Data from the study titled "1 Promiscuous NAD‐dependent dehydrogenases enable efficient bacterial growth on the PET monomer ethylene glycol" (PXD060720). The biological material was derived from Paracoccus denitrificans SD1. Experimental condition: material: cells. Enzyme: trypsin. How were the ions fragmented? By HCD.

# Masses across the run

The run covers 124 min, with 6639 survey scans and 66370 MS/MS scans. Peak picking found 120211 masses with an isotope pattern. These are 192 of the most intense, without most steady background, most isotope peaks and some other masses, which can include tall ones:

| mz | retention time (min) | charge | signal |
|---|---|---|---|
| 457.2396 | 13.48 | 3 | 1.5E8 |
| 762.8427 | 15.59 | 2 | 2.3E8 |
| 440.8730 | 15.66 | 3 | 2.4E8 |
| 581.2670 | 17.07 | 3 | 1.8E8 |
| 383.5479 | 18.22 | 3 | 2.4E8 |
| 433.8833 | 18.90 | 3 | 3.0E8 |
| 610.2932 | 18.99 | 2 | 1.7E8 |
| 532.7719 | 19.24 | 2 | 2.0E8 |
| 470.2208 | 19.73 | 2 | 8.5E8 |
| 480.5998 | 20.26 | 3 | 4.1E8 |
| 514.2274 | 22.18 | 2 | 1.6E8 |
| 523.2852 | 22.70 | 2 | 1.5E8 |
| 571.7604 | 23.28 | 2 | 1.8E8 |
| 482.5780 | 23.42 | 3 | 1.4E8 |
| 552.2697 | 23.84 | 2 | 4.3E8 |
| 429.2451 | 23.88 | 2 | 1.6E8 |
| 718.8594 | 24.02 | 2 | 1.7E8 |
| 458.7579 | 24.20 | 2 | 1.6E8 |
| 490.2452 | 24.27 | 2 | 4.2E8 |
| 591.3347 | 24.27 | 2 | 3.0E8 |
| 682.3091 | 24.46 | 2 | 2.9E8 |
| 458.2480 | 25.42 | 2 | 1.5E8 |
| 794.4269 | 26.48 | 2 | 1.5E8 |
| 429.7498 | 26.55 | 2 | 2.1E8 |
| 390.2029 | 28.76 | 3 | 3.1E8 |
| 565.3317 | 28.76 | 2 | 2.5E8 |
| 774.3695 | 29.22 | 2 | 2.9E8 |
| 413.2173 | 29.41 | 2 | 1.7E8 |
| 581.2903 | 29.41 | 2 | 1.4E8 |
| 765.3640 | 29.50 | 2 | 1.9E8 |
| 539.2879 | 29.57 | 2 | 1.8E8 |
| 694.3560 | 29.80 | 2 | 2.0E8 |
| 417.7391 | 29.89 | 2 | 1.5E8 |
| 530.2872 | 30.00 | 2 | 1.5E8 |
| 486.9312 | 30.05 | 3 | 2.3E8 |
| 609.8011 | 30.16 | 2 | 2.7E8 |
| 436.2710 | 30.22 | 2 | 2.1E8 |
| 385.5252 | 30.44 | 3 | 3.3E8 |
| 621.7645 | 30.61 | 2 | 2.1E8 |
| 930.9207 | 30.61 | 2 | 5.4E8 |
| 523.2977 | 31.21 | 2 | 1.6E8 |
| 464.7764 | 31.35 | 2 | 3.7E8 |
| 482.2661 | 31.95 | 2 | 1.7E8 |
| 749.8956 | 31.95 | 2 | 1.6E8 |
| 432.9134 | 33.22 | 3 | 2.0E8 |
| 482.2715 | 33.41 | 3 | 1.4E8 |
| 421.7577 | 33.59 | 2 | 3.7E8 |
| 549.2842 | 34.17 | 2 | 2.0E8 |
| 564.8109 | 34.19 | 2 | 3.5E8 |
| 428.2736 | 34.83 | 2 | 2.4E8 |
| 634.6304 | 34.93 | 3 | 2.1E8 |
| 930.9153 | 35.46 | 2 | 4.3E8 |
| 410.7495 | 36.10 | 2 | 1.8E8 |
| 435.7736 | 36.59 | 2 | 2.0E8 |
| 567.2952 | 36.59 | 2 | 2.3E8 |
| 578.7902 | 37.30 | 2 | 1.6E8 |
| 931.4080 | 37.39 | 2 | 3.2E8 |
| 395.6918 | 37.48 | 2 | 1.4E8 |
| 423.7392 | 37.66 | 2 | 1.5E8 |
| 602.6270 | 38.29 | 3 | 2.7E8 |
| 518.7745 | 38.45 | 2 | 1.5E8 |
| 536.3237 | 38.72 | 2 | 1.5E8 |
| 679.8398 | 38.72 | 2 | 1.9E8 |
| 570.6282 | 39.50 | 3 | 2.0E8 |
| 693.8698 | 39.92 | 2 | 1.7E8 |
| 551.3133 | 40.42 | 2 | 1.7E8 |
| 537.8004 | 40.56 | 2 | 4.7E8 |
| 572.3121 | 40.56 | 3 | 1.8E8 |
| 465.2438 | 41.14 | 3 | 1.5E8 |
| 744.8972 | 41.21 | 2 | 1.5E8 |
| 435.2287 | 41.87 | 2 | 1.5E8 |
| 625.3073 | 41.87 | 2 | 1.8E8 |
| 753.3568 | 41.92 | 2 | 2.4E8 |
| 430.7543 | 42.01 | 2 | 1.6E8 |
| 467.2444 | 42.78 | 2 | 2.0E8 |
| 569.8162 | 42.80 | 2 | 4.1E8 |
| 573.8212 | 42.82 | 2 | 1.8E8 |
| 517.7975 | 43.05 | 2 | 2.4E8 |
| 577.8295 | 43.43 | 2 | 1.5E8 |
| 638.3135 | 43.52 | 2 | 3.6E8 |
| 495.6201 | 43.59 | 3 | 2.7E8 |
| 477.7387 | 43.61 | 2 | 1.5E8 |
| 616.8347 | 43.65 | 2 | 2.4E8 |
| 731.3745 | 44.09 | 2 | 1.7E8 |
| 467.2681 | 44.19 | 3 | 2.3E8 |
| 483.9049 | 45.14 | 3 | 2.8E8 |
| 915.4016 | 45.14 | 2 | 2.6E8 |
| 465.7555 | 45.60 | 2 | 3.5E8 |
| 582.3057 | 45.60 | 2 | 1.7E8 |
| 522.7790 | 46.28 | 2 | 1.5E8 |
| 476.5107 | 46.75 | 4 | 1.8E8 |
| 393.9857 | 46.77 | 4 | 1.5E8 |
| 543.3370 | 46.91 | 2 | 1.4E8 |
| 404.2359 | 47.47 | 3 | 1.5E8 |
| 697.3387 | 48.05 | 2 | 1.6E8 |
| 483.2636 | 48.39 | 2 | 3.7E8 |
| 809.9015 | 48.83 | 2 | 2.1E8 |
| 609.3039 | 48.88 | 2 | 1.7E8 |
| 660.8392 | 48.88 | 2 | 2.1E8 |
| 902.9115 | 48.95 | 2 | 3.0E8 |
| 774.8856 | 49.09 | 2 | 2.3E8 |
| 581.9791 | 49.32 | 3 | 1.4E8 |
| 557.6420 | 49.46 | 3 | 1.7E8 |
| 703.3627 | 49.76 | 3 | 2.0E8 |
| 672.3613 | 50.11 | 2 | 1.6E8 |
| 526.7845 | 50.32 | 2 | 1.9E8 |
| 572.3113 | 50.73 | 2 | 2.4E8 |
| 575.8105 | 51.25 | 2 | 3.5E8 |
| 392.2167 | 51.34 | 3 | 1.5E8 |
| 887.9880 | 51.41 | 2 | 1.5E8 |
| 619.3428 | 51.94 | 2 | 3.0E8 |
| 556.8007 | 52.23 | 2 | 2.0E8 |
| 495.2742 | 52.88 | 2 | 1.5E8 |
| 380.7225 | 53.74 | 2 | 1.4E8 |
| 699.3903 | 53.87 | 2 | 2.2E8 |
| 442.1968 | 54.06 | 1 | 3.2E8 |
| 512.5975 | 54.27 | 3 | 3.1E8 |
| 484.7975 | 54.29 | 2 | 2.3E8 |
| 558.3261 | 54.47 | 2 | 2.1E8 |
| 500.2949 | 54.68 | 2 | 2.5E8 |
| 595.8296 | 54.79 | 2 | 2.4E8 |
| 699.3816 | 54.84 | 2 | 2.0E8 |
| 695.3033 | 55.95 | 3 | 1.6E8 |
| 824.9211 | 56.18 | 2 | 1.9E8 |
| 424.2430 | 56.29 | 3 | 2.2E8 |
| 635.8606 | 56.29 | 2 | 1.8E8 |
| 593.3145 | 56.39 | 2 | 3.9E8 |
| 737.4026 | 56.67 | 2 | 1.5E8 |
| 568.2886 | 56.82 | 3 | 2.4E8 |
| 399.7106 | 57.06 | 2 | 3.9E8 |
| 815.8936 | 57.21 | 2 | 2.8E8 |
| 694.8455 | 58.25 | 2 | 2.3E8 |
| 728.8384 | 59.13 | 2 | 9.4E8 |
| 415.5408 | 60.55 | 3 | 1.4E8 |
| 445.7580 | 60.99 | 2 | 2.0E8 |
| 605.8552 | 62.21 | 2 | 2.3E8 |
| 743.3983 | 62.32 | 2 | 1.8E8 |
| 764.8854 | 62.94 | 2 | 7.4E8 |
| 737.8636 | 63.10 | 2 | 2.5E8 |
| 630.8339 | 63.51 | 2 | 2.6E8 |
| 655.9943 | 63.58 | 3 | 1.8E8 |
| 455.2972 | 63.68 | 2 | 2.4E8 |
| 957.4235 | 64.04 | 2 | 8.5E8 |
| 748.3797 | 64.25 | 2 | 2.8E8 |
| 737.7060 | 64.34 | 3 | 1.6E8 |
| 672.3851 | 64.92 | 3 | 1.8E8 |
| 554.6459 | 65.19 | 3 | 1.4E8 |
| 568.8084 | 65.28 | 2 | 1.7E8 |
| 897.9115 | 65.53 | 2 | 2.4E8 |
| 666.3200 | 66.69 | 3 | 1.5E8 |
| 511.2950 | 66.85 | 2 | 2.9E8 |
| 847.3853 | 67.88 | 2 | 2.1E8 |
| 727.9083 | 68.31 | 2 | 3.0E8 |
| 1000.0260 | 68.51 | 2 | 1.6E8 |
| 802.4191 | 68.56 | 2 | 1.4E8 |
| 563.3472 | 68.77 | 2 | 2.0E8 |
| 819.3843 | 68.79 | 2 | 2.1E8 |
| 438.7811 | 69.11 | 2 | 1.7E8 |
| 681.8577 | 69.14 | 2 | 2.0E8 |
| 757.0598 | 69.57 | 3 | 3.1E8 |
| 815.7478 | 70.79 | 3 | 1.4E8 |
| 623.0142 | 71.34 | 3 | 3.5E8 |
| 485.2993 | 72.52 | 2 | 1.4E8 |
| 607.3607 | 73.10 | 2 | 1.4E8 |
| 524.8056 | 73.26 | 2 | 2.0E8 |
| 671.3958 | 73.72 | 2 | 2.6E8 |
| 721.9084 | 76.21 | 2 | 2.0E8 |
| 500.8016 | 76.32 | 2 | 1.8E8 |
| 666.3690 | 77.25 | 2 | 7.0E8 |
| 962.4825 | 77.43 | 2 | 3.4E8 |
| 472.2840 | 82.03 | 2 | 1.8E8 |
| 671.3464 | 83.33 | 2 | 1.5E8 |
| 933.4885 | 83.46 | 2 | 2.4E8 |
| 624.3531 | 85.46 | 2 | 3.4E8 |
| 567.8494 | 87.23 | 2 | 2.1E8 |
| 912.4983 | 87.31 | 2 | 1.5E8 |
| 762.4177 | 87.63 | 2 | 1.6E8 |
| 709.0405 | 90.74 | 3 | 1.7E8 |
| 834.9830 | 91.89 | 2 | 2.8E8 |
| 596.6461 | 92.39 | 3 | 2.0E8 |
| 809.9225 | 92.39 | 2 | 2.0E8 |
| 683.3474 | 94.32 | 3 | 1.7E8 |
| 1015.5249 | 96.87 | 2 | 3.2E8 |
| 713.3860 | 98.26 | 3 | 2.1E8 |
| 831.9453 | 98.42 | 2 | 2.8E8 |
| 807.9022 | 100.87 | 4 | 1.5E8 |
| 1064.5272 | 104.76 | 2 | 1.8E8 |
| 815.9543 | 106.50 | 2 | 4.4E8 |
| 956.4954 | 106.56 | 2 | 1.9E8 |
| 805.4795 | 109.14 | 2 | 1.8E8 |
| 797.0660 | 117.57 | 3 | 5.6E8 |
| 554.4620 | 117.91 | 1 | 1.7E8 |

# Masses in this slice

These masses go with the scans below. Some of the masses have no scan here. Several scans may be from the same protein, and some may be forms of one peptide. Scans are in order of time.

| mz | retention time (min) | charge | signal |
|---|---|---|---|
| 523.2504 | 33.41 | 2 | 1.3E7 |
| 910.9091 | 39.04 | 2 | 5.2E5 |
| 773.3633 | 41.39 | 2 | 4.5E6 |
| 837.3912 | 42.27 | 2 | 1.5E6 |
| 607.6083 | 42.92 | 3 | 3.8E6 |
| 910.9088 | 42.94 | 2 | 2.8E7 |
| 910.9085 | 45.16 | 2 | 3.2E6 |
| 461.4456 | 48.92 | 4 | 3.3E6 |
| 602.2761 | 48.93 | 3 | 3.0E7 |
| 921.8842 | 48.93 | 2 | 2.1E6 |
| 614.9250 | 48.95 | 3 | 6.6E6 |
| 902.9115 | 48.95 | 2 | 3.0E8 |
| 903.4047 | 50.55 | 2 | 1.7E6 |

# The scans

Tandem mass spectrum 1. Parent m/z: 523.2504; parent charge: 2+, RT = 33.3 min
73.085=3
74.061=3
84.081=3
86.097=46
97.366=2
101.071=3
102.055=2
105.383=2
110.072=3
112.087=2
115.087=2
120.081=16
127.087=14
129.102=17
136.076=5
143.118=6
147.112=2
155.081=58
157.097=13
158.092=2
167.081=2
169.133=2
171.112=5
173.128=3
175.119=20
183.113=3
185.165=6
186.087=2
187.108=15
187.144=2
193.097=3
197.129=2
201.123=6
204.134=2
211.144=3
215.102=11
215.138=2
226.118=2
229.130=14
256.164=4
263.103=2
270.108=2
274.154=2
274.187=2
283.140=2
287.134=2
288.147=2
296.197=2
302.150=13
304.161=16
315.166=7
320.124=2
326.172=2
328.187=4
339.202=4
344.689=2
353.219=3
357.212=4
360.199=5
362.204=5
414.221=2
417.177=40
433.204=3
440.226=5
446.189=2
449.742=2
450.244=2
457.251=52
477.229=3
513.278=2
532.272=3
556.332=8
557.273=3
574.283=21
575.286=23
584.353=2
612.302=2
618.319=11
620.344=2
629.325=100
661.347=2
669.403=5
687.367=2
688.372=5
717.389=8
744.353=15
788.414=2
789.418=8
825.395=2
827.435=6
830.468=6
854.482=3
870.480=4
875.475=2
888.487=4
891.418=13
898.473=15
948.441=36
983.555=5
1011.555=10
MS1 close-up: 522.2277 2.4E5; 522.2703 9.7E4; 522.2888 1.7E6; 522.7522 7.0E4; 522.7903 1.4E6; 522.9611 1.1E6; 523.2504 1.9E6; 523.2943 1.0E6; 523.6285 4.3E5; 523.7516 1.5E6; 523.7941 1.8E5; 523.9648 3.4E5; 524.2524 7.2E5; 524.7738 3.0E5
What it could be:
* PGFDPVEER, 99%
Source protein: Uracil-xanthine permease (Pden_3917, A1B8Y9)
Fragment assignments: 629.325 y5, 155.081 b2, 417.177 b4, 948.441 y8, 175.119 y1, 120.081 imm(F), 304.161 y2, 744.353 y6, 127.087 a2, 302.150 b3, 891.418 y7, 315.166 y5^2, 532.272 y4, 433.204 y3, 274.154 a3, 158.092 y1-NH3, 263.103 int. FD, 112.087 imm(R-NH3), 197.129 int. PV, 612.302 y5-NH3, 326.172 int. PVE, 320.124 int. GFD, 102.055 imm(E), 169.133 int. PV-CO, 287.134 y2-NH3

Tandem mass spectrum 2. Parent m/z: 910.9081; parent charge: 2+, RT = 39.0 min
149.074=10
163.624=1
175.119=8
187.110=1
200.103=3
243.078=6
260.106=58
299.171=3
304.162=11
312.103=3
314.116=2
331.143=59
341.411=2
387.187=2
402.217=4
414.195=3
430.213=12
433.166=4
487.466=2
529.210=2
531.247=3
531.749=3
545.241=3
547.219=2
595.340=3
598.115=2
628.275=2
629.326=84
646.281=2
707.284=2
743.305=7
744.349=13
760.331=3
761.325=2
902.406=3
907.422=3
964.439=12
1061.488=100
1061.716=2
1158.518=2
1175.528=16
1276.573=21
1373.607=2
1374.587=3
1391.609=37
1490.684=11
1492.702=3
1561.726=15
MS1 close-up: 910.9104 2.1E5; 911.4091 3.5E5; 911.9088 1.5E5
What it could be: no reliable match

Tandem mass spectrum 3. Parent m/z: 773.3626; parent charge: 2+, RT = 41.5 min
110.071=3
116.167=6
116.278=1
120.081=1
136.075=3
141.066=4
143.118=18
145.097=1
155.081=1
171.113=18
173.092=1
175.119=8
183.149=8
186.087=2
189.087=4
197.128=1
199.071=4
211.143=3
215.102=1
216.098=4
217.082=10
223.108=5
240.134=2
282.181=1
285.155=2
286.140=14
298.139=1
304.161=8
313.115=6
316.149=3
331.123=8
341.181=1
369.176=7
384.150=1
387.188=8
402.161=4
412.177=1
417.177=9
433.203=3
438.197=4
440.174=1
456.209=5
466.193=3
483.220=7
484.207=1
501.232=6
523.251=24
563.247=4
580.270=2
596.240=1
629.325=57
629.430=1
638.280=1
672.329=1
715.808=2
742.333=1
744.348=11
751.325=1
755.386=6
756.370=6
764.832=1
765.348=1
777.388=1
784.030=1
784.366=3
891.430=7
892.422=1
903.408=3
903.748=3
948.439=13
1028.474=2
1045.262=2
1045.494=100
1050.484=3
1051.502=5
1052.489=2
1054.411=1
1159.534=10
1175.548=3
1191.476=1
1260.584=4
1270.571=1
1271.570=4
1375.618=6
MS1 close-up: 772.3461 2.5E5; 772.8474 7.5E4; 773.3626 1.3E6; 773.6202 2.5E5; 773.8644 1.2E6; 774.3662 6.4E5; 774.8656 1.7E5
Against scan 1, the neutral mass is about 500.22 Da heavier. Shared peaks include that scan's y1, y2, y3, y5, y6, y7 and y8.
What it could be:
* AVDTNPGFDPVEER, 99%
Source protein: Uracil-xanthine permease (Pden_3917, A1B8Y9)
Fragment assignments: 1045.494 y9, 629.325 y5, 523.251 y9^2, 171.113 b2, 143.118 a2, 286.140 b3, 948.439 y8, 744.348 y6, 217.082 int. DT, 1159.534 y10, 417.177 int. PGFD, 387.188 b4, 331.123 int. DTN, 304.161 y2, 175.119 y1, 483.220 b5-H2O, 369.176 b4-H2O, 891.430 y7, 313.115 int. DTN-H2O, 501.232 b5, 1375.618 y12, 1260.584 y11, 199.071 int. DT-H2O, 189.087 int. DT-CO, 216.098 int. TN, 316.149 int. VDT, 784.366 b8-H2O, 433.203 y3, 580.270 y10^2, 1028.474 y9-NH3, 155.081 int. PG, 215.102 int. VD, 484.207 b5-NH3, 638.280 b7-NH3, 197.128 int. PV, 298.139 int. VDT-H2O, 120.081 imm(F)

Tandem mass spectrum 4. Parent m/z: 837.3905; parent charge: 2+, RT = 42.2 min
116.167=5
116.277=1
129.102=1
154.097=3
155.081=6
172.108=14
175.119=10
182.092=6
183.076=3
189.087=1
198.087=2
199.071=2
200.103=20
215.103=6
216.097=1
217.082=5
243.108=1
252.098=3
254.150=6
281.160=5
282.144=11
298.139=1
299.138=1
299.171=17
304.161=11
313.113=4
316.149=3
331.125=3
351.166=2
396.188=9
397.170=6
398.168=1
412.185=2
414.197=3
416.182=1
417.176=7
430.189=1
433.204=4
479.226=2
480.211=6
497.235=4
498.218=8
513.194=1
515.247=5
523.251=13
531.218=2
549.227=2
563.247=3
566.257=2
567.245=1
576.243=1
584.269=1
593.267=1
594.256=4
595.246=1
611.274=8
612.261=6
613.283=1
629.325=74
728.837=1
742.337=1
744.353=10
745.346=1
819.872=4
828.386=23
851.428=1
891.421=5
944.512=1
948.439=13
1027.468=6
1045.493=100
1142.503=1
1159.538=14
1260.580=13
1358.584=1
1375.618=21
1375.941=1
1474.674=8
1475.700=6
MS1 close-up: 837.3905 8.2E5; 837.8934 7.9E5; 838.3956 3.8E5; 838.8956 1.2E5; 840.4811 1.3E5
Relative to scan 3, the neutral mass is about 128.06 Da heavier. Shared peaks include scan 3's y6, y7, y8, y9, y9^2, y10, y11 and y12. Shifted by that mass: scan 3's b2 to 299.171 (b3 here), b3 to 414.197 (b4 here), b4 to 515.247 (b5 here).
What it could be:
* QAVDTNPGFDPVEER, 99%
Source protein: Uracil-xanthine permease (Pden_3917, A1B8Y9)
Fragment assignments: 1045.493 y9, 629.325 y5, 828.386 prec-H2O^2, 1375.618 y12, 200.103 b2, 299.171 b3, 1159.538 y10, 172.108 a2, 1260.580 y11, 948.439 y8, 523.251 y9^2, 304.161 y2, 282.144 b3-NH3, 744.353 y6, 175.119 y1, 396.188 b4-H2O, 498.218 b5-NH3, 1474.674 y13, 611.274 b6-H2O, 417.176 int. PGFD, 182.092 b2-H2O, 397.170 b4-NH3, 155.081 int. PG, 612.261 b6-NH3, 215.103 int. VD, 281.160 b3-H2O, 515.247 b5, 891.421 y7, 217.082 int. DT, 497.235 b5-H2O, 433.204 y3, 313.113 int. DTN-H2O, 414.197 b4, 316.149 int. VDT, 183.076 b2-NH3, 331.125 int. DTN, 198.087 int. TN-H2O, 199.071 int. DT-H2O, 216.097 int. TN, 298.139 int. VDT-H2O, 1142.503 b11, 416.182 y3-NH3, 189.087 int. DT-CO, 1358.584 y12-NH3, 728.837 y13-H2O^2

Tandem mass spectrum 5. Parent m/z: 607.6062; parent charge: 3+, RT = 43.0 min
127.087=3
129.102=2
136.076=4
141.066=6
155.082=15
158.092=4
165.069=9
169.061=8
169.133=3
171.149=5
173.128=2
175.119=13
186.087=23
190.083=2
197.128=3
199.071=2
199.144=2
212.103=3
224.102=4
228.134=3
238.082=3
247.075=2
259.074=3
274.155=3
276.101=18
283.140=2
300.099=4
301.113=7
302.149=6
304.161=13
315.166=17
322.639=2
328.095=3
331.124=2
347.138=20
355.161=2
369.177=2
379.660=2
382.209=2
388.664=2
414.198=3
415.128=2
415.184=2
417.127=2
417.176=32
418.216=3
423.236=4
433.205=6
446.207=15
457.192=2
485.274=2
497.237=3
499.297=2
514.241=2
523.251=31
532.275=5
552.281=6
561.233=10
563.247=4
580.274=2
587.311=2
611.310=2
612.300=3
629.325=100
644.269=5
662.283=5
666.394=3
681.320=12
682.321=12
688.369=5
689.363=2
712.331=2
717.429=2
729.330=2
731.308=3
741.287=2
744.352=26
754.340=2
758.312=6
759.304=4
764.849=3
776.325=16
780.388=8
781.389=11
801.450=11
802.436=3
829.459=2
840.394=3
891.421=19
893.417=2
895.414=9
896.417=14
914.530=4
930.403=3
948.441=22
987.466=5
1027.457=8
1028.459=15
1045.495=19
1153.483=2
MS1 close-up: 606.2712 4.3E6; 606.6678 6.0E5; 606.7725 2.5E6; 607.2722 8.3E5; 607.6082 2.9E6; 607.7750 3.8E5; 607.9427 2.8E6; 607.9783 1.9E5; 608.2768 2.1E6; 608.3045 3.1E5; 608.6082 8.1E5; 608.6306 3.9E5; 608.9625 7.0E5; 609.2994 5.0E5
Relative to scan 4, the neutral mass is about 147.03 Da heavier. Shared peaks include that scan's y2, y3, y5, y6, y7, y8, y9 and y9^2. Shifted by that mass: scan 4's b2 to 347.138 (b3 here), b3 to 446.207 (b4 here), b4 to 561.233 (b5 here), b5 to 662.283 (b6 here).
What it could be:
* M[+15.9949]QAVDTNPGFDPVEER, 99%
Source protein: Uracil-xanthine permease (Pden_3917, A1B8Y9)
Fragment assignments: 629.325 y5, 417.176 int. PGFD, 523.251 y9^2, 744.352 y6, 948.441 y8, 347.138 b3, 891.421 y7, 1045.495 y9, 276.101 b2, 315.166 y5^2, 776.325 b7, 446.207 b4, 155.082 int. PG, 1028.459 y9-NH3, 304.161 y2, 175.119 y1, 561.233 b5, 433.205 y3, 302.149 int. PGF, 758.312 b7-H2O, 532.275 y4, 662.283 b6, 644.269 b6-H2O, 759.304 b7-NH3, 158.092 y1-NH3, 127.087 int. PG-CO, 169.133 int. PV-CO, 259.074 b2-NH3, 212.103 b2-CH4SO, 612.300 y5-NH3, 764.849 y14-NH3^2, 414.198 int. QAVD, 197.128 int. PV, 930.403 b9, 497.237 b5-CH4SO, 729.330 y13-NH3^2, 611.310 y5-H2O, 514.241 y9-H2O^2, 331.124 int. DTN, 283.140 b3-CH4SO, 580.274 y10^2, 382.209 b4-CH4SO, 712.331 b7-CH4SO

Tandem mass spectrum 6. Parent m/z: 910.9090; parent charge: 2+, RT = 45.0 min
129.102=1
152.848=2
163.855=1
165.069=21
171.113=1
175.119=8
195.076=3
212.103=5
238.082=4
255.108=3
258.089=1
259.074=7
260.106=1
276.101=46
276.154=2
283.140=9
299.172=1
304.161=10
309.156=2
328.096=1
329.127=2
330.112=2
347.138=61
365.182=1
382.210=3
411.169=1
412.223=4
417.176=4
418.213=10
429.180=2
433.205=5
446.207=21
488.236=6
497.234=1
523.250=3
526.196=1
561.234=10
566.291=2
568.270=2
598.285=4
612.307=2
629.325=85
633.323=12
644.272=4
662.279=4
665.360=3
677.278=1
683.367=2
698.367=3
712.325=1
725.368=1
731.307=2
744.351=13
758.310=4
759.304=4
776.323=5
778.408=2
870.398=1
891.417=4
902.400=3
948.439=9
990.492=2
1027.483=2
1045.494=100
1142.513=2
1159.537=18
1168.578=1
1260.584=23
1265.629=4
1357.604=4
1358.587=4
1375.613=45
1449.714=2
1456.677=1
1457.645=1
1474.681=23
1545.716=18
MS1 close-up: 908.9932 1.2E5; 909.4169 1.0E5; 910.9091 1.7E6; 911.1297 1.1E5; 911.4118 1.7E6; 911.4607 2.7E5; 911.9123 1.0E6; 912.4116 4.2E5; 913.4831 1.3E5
The same neutral mass as scan 5, in a different charge state, but 2 min later. Recurring here: scan 5's y2, y3, y5, y6, y7, y8, y9 and y9^2.
What it could be:
* M[+15.9949]QAVDTNPGFDPVEER, 99%
Source protein: Uracil-xanthine permease (Pden_3917, A1B8Y9)
Fragment assignments: 1045.494 y9, 629.325 y5, 347.138 b3, 276.101 b2, 1375.613 y12, 1474.681 y13, 1260.584 y11, 446.207 b4, 1545.716 y14, 1159.537 y10, 744.351 y6, 561.234 b5, 304.161 y2, 418.213 a4, 948.439 y8, 283.140 b3-CH4SO, 175.119 y1, 259.074 b2-NH3, 776.323 b7, 433.205 y3, 212.103 b2-CH4SO, 891.417 y7, 1358.587 y12-NH3, 662.279 b6, 759.304 b7-NH3, 417.176 int. PGFD, 644.272 b6-H2O, 1357.604 y12-H2O, 758.310 b7-H2O, 598.285 b6-CH4SO, 382.210 b4-CH4SO, 902.400 prec-NH3^2, 523.250 y9^2, 329.127 b3-H2O, 1027.483 y9-H2O, 330.112 b3-NH3, 1142.513 y10-NH3, 429.180 b4-NH3, 258.089 b2-H2O, 1456.677 y13-H2O, 1457.645 y13-NH3, 497.234 b5-CH4SO, 171.113 int. AV, 299.172 int. QAV, 712.325 b7-CH4SO

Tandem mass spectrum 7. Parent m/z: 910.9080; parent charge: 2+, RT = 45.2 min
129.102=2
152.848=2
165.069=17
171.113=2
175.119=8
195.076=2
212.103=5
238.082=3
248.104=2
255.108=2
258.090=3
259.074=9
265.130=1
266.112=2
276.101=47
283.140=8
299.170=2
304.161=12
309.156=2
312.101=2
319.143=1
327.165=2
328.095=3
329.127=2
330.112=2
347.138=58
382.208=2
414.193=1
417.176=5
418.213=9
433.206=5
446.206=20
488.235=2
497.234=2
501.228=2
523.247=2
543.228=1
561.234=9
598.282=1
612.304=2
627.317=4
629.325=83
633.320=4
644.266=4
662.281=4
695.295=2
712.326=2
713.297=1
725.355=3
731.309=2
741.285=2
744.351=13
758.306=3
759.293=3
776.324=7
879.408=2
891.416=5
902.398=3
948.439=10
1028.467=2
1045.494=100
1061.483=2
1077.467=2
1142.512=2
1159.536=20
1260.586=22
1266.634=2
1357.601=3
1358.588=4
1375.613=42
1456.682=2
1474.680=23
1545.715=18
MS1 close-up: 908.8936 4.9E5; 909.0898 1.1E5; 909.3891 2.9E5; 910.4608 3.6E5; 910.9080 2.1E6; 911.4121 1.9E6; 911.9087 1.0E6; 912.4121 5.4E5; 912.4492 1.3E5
The same precursor as scan 6 and at about the same time. Recurring here: scan 6's y8, y9, y9^2, y10, y11, y12, y13 and y14.
What it could be:
* M[+15.9949]QAVDTNPGFDPVEER, 99%
Source protein: Uracil-xanthine permease (Pden_3917, A1B8Y9)
Fragment assignments: 1045.494 y9, 629.325 y5, 347.138 b3, 276.101 b2, 1375.613 y12, 1474.680 y13, 1260.586 y11, 1159.536 y10, 446.206 b4, 1545.715 y14, 744.351 y6, 304.161 y2, 948.439 y8, 561.234 b5, 418.213 a4, 259.074 b2-NH3, 175.119 y1, 283.140 b3-CH4SO, 776.324 b7, 891.416 y7, 433.206 y3, 417.176 int. PGFD, 212.103 b2-CH4SO, 662.281 b6, 1358.588 y12-NH3, 644.266 b6-H2O, 758.306 b7-H2O, 759.293 b7-NH3, 1357.601 y12-H2O, 258.090 b2-H2O, 902.398 prec-NH3^2, 1142.512 y10-NH3, 382.208 b4-CH4SO, 329.127 b3-H2O, 523.247 y9^2, 1028.467 y9-NH3, 497.234 b5-CH4SO, 612.304 y5-NH3, 712.326 b7-CH4SO, 330.112 b3-NH3, 1077.467 b10, 248.104 a2, 1456.682 y13-H2O, 171.113 int. AV, 299.170 int. QAV, 543.228 b5-H2O, 598.282 b6-CH4SO, 319.143 a3

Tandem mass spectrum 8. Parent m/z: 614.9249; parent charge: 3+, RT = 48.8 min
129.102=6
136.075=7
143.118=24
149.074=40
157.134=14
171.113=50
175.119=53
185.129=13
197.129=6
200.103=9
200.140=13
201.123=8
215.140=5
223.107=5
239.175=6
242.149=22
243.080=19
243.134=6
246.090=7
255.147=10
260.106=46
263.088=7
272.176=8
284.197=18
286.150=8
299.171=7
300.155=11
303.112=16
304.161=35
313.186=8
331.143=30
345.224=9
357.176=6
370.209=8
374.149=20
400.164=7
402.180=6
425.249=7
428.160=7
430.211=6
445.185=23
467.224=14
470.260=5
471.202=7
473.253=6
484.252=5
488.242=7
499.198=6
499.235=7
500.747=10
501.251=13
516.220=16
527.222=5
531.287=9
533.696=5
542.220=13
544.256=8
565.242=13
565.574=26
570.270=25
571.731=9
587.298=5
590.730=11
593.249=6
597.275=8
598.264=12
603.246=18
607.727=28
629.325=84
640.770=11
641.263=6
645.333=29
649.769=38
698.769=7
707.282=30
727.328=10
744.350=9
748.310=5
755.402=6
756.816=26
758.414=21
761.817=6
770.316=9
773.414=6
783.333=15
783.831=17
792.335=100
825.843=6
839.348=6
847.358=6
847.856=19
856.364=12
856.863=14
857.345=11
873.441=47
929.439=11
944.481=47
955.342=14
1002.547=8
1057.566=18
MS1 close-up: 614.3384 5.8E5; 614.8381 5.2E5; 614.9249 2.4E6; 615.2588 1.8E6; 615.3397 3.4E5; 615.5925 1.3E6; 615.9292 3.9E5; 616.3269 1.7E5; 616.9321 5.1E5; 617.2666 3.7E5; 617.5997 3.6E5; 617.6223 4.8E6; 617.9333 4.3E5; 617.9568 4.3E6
Compared with scan 6, this peptide measures about 21.95 Da heavier. The peaks in common include that scan's y1, y2 and y5.
What it could be:
* MQAVDTNPGFDPVEER + a calcium ion in place of two protons (+37.947 Da) (site open), 90%
Source protein: Uracil-xanthine permease (Pden_3917, A1B8Y9)
Fragment assignments: 792.335 y14^2, 629.325 y5, 175.119 y1, 260.106 b2, 649.769 y11^2, 304.161 y2, 707.282 y12^2, 331.143 b3, 756.816 y13^2, 847.856 y15-NH3^2, 243.080 b2-NH3, 783.831 y14-H2O^2 iso1, 783.333 y14-H2O^2, 856.863 y15^2 iso1, 542.220 y9^2, 856.364 y15^2, 590.730 y10-NH3^2, 640.770 y11-H2O^2, 286.150 y2-H2O, 698.769 y12-NH3^2, 299.171 int. QAV, 430.211 b4, 847.358 y15-H2O^2, 748.310 y13-NH3^2, 527.222 b5-H2O

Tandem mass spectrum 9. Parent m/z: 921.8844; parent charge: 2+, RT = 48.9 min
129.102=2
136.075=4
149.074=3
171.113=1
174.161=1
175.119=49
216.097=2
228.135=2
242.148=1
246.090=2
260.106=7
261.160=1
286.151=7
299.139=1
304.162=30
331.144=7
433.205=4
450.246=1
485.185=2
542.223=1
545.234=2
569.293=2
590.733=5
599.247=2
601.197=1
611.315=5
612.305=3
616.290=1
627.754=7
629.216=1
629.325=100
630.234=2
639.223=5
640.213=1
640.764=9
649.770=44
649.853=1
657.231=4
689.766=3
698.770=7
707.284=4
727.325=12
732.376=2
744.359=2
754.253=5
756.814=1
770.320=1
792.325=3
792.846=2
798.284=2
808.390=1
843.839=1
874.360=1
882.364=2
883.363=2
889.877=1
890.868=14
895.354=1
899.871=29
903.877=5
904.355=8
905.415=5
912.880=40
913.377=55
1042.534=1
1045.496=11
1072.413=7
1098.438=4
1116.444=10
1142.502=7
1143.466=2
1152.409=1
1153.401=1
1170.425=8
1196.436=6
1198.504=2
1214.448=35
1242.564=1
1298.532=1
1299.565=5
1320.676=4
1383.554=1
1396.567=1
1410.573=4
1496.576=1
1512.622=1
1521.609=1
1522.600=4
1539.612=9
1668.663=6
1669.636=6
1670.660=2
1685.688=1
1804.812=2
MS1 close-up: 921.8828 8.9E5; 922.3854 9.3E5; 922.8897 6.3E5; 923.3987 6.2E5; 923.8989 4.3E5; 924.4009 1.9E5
What it could be: no reliable match

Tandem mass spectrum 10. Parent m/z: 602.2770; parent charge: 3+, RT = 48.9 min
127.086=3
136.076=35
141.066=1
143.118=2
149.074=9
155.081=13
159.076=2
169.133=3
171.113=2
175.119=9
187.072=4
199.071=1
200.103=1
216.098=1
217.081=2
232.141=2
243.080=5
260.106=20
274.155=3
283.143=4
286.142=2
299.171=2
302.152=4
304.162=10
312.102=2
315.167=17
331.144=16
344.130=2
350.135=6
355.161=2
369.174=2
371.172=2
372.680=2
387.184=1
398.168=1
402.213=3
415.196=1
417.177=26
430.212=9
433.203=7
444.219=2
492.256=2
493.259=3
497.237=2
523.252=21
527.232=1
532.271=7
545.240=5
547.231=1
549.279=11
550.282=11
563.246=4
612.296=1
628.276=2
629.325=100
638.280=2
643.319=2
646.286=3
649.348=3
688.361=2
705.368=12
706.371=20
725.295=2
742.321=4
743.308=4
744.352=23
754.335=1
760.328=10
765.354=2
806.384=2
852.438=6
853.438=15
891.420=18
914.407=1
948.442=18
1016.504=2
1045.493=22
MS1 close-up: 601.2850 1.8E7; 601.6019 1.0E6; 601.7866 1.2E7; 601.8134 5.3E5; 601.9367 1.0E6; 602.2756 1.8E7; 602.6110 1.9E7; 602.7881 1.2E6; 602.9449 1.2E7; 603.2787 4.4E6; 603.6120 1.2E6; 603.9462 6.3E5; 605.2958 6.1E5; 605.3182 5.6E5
Against scan 5, this peptide measures about 15.99 Da lighter. Recurring here: scan 5's y4, y5, y5^2, y6, y7, y8, y9 and y9^2. Shifted by that mass: that scan's b2 to 260.106, b3 to 331.144, b4 to 430.212, b5 to 545.240, b6 to 646.286.
What it could be:
* MQAVDTNPGFDPVEER, 99%
Source protein: Uracil-xanthine permease (Pden_3917, A1B8Y9)
Fragment assignments: 629.325 y5, 417.177 int. PGFD, 744.352 y6, 1045.493 y9, 523.252 y9^2, 260.106 b2, 948.442 y8, 891.420 y7, 315.167 y5^2, 331.144 b3, 155.081 int. PG, 304.162 y2, 760.328 b7, 175.119 y1, 430.212 b4, 433.203 y3, 532.271 y4, 545.240 b5, 243.080 b2-NH3, 743.308 b7-NH3, 742.321 b7-H2O, 302.152 int. PGF, 127.086 int. PG-CO, 646.286 b6, 143.118 int. AV-CO, 286.142 int. AVD, 628.276 b6-H2O, 171.113 int. AV, 372.680 y6^2, 299.171 int. QAV, 217.081 int. DT, 612.296 y5-NH3, 914.407 b9, 216.098 int. TN, 415.196 y3-H2O, 200.103 int. QA, 527.232 b5-H2O, 199.071 int. DT-H2O, 387.184 int. AVDT
Looks chimeric with: DAYFGVGPGYR, charge 2, m/z 601.28; its peaks: 187.072 b2, 350.135 b3, 492.256 y4, 549.279 y5, 705.368 y7, 852.438 y8

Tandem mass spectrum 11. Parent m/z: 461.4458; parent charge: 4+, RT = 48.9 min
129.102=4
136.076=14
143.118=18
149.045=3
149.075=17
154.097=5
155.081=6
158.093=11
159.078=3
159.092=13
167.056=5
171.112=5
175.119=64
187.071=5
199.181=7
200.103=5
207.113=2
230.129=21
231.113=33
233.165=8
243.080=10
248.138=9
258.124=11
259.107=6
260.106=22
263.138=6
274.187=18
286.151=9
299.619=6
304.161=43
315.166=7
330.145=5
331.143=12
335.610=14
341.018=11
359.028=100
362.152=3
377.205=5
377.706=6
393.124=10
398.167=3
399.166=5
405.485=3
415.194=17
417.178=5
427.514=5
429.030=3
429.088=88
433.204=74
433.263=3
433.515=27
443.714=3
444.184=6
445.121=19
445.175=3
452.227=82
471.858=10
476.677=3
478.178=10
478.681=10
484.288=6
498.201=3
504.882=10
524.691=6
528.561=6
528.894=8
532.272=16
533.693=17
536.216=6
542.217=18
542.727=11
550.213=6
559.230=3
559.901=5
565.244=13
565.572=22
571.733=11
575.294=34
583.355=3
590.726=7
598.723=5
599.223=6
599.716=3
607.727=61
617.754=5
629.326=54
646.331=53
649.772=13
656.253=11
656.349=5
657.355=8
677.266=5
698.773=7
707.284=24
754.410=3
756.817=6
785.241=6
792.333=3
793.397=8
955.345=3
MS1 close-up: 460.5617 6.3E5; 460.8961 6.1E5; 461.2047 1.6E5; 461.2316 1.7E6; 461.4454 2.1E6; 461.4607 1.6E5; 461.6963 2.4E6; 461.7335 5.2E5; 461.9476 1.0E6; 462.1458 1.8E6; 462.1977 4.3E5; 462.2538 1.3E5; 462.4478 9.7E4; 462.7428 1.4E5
Same neutral mass as scan 8, at another charge and at about the same time. Shared peaks include scan 8's b3, y1, y2, y5, y11^2, y12^2, y13^2 and y14^2.
What it could be:
* MQAVDTNPGFDPVEER + a calcium ion in place of two protons (+37.947 Da) (site open), 90%
Source protein: Uracil-xanthine permease (Pden_3917, A1B8Y9)
Fragment assignments: 433.204 y3, 175.119 y1, 629.326 y5, 304.161 y2, 707.284 y12^2, 260.106 b2, 415.194 y3-H2O, 532.272 y4, 649.772 y11^2, 331.143 b3, 158.093 y1-NH3, 258.124 y4-NH3^2, 243.080 b2-NH3, 286.151 y2-H2O, 315.166 y5^2, 698.773 y12-NH3^2, 756.817 y13^2, 792.333 y14^2

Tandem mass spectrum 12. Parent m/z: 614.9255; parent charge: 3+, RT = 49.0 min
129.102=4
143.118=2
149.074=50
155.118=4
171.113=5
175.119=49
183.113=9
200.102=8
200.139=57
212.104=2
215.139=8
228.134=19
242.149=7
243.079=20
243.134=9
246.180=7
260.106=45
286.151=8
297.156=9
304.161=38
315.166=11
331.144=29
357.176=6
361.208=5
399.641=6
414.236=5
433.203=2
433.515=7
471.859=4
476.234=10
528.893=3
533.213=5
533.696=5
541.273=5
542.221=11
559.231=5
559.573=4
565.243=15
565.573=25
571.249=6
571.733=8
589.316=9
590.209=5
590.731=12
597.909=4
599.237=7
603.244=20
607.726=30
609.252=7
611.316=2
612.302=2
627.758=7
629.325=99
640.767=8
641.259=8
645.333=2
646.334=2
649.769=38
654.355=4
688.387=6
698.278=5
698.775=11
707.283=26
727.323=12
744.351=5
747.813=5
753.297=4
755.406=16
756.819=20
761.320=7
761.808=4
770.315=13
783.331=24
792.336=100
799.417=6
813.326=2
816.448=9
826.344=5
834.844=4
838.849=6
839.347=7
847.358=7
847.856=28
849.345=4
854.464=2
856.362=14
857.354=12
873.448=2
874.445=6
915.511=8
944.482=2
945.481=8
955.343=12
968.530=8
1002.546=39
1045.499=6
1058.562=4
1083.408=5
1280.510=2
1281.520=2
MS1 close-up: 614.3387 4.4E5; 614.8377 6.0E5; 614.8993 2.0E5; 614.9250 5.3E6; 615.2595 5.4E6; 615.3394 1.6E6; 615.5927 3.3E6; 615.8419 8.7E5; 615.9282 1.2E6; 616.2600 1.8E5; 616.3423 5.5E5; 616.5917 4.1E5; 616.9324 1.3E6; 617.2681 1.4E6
Same neutral mass as scan 11, at another charge and at about the same time. The peaks in common include that scan's y2, y3, y5, y5^2, y11^2, y12^2, y13^2 and y14^2.
What it could be:
* MQAVDTNPGFDPVEER with a calcium ion in place of two protons (+37.947 Da); the site is not settled, 90%
Source protein: Uracil-xanthine permease (Pden_3917, A1B8Y9)
Fragment assignments: 792.336 y14^2, 629.325 y5, 175.119 y1, 260.106 b2, 649.769 y11^2, 304.161 y2, 331.144 b3, 847.856 y15-NH3^2, 707.283 y12^2, 783.331 y14-H2O^2, 756.819 y13^2, 243.079 b2-NH3, 856.362 y15^2, 590.731 y10-NH3^2, 542.221 y9^2, 698.775 y12-NH3^2, 315.166 y5^2, 286.151 y2-H2O, 640.767 y11-H2O^2, 641.259 y11-NH3^2, 200.102 int. QA, 609.252 prec-NH3^3, 847.358 y15-H2O^2, 571.249 y15^3, 698.278 y12-H2O^2, 171.113 int. AV, 747.813 y13-H2O^2, 143.118 int. AV-CO, 611.316 y5-H2O, 612.302 y5-NH3, 433.203 y3, 1281.520 y11-H2O iso1, 212.104 int. NP, 1280.510 y11-H2O

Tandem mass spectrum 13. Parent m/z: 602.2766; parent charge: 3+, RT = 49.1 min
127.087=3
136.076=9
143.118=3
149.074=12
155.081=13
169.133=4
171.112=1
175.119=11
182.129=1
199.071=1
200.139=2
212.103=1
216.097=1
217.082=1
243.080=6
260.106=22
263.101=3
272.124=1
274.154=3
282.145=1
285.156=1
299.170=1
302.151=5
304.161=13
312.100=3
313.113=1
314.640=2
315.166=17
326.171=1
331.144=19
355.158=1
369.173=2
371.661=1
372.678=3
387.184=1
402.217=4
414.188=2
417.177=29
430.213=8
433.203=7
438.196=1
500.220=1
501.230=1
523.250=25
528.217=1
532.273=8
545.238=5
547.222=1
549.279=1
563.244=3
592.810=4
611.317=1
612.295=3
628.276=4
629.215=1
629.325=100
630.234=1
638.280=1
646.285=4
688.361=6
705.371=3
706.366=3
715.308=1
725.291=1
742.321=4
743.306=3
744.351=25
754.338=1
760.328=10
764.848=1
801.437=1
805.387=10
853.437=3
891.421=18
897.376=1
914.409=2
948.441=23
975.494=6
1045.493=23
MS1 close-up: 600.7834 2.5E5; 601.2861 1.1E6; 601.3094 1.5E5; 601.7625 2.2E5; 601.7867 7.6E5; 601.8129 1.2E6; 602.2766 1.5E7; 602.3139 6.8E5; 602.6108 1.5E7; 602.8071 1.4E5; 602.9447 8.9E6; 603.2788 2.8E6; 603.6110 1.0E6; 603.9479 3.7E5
Same precursor as scan 10 and at about the same time. Recurring here: that scan's y5, y5^2, y6, y6^2, y7, y8, y9 and y9^2.
What it could be:
* MQAVDTNPGFDPVEER, 99%
Source protein: Uracil-xanthine permease (Pden_3917, A1B8Y9)
Fragment assignments: 629.325 y5, 417.177 int. PGFD, 744.351 y6, 523.250 y9^2, 1045.493 y9, 948.441 y8, 260.106 b2, 331.144 b3, 891.421 y7, 315.166 y5^2, 155.081 int. PG, 304.161 y2, 175.119 y1, 760.328 b7, 532.273 y4, 430.213 b4, 433.203 y3, 243.080 b2-NH3, 302.151 int. PGF, 545.238 b5, 628.276 b6-H2O, 402.217 a4, 742.321 b7-H2O, 646.285 b6, 743.306 b7-NH3, 612.295 y5-NH3, 127.087 int. PG-CO, 143.118 int. AV-CO, 372.678 y6^2, 263.101 int. FD, 914.409 b9, 171.112 int. AV, 897.376 b9-NH3, 216.097 int. TN, 764.848 y14-NH3^2, 217.082 int. DT, 199.071 int. DT-H2O, 326.171 int. PVE, 299.170 int. QAV, 212.103 int. NP, 387.184 int. AVDT, 611.317 y5-H2O

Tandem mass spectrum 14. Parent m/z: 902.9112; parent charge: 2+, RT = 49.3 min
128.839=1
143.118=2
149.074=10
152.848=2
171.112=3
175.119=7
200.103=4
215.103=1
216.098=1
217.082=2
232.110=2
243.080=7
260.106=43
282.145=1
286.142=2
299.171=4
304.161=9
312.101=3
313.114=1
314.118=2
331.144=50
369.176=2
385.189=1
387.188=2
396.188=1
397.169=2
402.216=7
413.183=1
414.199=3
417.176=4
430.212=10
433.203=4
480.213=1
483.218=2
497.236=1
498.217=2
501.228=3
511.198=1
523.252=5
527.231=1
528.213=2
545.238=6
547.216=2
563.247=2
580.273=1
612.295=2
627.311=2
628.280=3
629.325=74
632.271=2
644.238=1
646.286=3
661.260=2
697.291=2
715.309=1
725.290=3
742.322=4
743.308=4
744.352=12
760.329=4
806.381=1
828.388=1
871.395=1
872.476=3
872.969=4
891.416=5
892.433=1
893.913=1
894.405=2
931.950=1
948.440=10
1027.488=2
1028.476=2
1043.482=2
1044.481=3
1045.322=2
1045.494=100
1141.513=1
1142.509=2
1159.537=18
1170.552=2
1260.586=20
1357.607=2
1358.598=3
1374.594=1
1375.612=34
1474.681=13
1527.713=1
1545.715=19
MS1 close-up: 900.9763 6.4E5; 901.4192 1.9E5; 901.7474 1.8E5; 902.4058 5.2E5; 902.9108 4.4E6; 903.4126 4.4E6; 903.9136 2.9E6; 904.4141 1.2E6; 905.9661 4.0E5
The same neutral mass as scan 13, in a different charge state and at about the same time. Shared peaks include that scan's y2, y3, y5, y6, y7, y8, y9 and y9^2.
What it could be:
* MQAVDTNPGFDPVEER, 99%
Source protein: Uracil-xanthine permease (Pden_3917, A1B8Y9)
Fragment assignments: 1045.494 y9, 629.325 y5, 331.144 b3, 260.106 b2, 1375.612 y12, 1260.586 y11, 1545.715 y14, 1159.537 y10, 1474.681 y13, 744.352 y6, 948.440 y8, 430.212 b4, 304.161 y2, 402.216 a4, 175.119 y1, 243.080 b2-NH3, 545.238 b5, 523.252 y9^2, 891.416 y7, 433.203 y3, 299.171 int. QAV, 760.329 b7, 417.176 int. PGFD, 743.308 b7-NH3, 742.322 b7-H2O, 200.103 int. QA, 646.286 b6, 628.280 b6-H2O, 171.112 int. AV, 414.199 int. QAVD, 1357.607 y12-H2O, 1142.509 y10-NH3, 314.118 b3-NH3, 387.188 int. AVDT, 1028.476 y9-NH3, 1027.488 y9-H2O, 528.213 b5-NH3, 894.405 prec-NH3^2, 232.110 a2, 286.142 int. AVD, 612.295 y5-NH3, 217.082 int. DT, 143.118 int. AV-CO, 216.098 int. TN, 413.183 b4-NH3, 527.231 b5-H2O, 893.913 prec-H2O^2, 215.103 int. VD, 828.388 y15-H2O^2, 1527.713 y14-H2O, 580.273 y10^2

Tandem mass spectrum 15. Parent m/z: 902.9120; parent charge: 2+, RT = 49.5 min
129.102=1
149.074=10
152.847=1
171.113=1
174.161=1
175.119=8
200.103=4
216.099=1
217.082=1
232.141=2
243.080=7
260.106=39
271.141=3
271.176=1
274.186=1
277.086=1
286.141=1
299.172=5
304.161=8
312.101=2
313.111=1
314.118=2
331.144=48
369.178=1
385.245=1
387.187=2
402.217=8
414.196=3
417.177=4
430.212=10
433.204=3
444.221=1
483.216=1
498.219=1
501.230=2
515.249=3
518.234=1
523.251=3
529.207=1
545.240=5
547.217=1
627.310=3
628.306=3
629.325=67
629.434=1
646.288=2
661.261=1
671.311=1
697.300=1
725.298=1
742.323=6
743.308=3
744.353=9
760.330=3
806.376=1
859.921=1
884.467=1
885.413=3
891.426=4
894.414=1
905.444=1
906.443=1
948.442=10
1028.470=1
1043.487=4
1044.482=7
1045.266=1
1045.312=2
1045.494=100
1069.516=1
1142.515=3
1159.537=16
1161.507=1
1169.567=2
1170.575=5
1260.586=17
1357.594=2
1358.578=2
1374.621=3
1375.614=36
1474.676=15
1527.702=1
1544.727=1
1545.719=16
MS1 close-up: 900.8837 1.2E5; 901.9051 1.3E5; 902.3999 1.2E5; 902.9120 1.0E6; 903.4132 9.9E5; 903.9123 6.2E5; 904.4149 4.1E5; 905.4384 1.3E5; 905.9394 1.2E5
The same neutral mass as scan 10, in a different charge state. The peaks in common include scan 10's y2, y3, y5, y6, y7, y8, y9 and y9^2.
What it could be:
* MQAVDTNPGFDPVEER, 99%
Source protein: Uracil-xanthine permease (Pden_3917, A1B8Y9)
Fragment assignments: 1045.494 y9, 629.325 y5, 331.144 b3, 260.106 b2, 1375.614 y12, 1260.586 y11, 1159.537 y10, 1545.719 y14, 1474.676 y13, 430.212 b4, 948.442 y8, 744.353 y6, 304.161 y2, 175.119 y1, 402.217 a4, 243.080 b2-NH3, 742.323 b7-H2O, 545.240 b5, 299.172 int. QAV, 417.177 int. PGFD, 891.426 y7, 200.103 int. QA, 523.251 y9^2, 760.330 b7, 414.196 int. QAVD, 743.308 b7-NH3, 433.204 y3, 515.249 y4-NH3, 1142.515 y10-NH3, 314.118 b3-NH3, 646.288 b6, 387.187 int. AVDT, 1357.594 y12-H2O, 1358.578 y12-NH3, 1028.470 y9-NH3, 171.113 int. AV, 1527.702 y14-H2O, 286.141 int. AVD, 216.099 int. TN, 217.082 int. DT

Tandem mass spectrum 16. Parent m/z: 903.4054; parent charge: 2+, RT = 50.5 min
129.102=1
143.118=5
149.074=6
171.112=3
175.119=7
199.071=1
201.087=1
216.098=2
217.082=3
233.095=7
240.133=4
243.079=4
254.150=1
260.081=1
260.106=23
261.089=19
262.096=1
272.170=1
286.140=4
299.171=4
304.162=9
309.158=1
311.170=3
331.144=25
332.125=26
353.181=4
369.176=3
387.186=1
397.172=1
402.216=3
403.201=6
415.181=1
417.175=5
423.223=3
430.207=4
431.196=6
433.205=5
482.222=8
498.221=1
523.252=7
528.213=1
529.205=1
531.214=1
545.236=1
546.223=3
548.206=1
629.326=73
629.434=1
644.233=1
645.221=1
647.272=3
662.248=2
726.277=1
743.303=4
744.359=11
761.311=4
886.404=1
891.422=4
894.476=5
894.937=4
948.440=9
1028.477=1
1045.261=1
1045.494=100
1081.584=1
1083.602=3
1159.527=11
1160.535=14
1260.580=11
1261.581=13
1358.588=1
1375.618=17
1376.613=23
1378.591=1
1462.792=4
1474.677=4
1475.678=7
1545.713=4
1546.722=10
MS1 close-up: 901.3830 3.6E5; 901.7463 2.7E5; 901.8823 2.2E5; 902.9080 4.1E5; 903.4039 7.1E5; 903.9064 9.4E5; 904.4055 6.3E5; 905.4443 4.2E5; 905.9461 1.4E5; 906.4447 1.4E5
Relative to scan 15, this peptide measures about 0.99 Da heavier. Shared peaks include that scan's y2, y3, y5, y6, y7, y8, y9 and y9^2. Moved by the same mass: scan 15's b7 to 761.311, y10 to 1160.535, y11 to 1261.581, y12 to 1376.613, y13 to 1475.678.
What it could be:
* MQAVDTN[+0.9840]PGFDPVEER, 65%
* MQ[+0.9840]AVDTNPGFDPVEER, 30%
The fragments leave the site open.
Source protein: Uracil-xanthine permease (Pden_3917, A1B8Y9)
Fragment assignments, assuming the first: 1045.494 y9, 629.326 y5, 331.144 b3, 1376.613 y12, 260.106 b2, 1160.535 y10, 1261.581 y11, 744.359 y6, 1546.722 y14, 304.162 y2, 948.440 y8, 175.119 y1, 523.252 y9^2, 1475.678 y13, 417.175 int. N[+0.9840]PGF, 143.118 int. AV-CO, 433.205 y3, 891.422 y7, 761.311 b7, 243.079 b2-NH3, 286.140 int. AVD, 743.303 b7-H2O, 430.207 b4, 299.171 int. QAV, 217.082 int. DT, 402.216 a4, 171.112 int. AV, 1028.477 y9-NH3, 1358.588 y12-H2O, 387.186 int. AVDT, 545.236 b5, 528.213 b5-NH3, 199.071 int. DT-H2O

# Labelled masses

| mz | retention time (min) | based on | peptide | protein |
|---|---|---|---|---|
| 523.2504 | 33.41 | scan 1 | PGFDPVEER | Uracil-xanthine permease (A1B8Y9) |
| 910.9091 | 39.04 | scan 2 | unknown | - |
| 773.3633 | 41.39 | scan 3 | AVDTNPGFDPVEER | Uracil-xanthine permease (A1B8Y9) |
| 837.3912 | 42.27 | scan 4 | QAVDTNPGFDPVEER | Uracil-xanthine permease (A1B8Y9) |
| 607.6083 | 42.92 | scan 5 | M[+15.9949]QAVDTNPGFDPVEER | Uracil-xanthine permease (A1B8Y9) |
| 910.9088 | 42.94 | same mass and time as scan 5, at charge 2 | M[+15.9949]QAVDTNPGFDPVEER | Uracil-xanthine permease (A1B8Y9) |
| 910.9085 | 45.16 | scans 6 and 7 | M[+15.9949]QAVDTNPGFDPVEER | Uracil-xanthine permease (A1B8Y9) |
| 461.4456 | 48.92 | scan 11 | MQAVDTNPGFDPVEER with a calcium ion in place of two protons (+37.947 Da); the site is not settled | Uracil-xanthine permease (A1B8Y9) |
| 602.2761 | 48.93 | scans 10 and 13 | MQAVDTNPGFDPVEER | Uracil-xanthine permease (A1B8Y9) |
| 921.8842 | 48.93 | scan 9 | unknown | - |
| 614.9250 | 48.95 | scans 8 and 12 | MQAVDTNPGFDPVEER with a calcium ion in place of two protons (+37.947 Da); the site is not settled | Uracil-xanthine permease (A1B8Y9) |
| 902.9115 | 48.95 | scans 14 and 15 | MQAVDTNPGFDPVEER | Uracil-xanthine permease (A1B8Y9) |
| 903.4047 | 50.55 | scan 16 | MQAVDTN[+0.9840]PGFDPVEER (site uncertain) | Uracil-xanthine permease (A1B8Y9) |

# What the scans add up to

- Scans 1, 3, 4, 5, 6, 7, 8, 10, 11, 12, 13, 14, 15 and 16: 4 peptides of Uracil-xanthine permease (Pden_3917, A1B8Y9). These scans cover residues 1-16 of its 493 residues.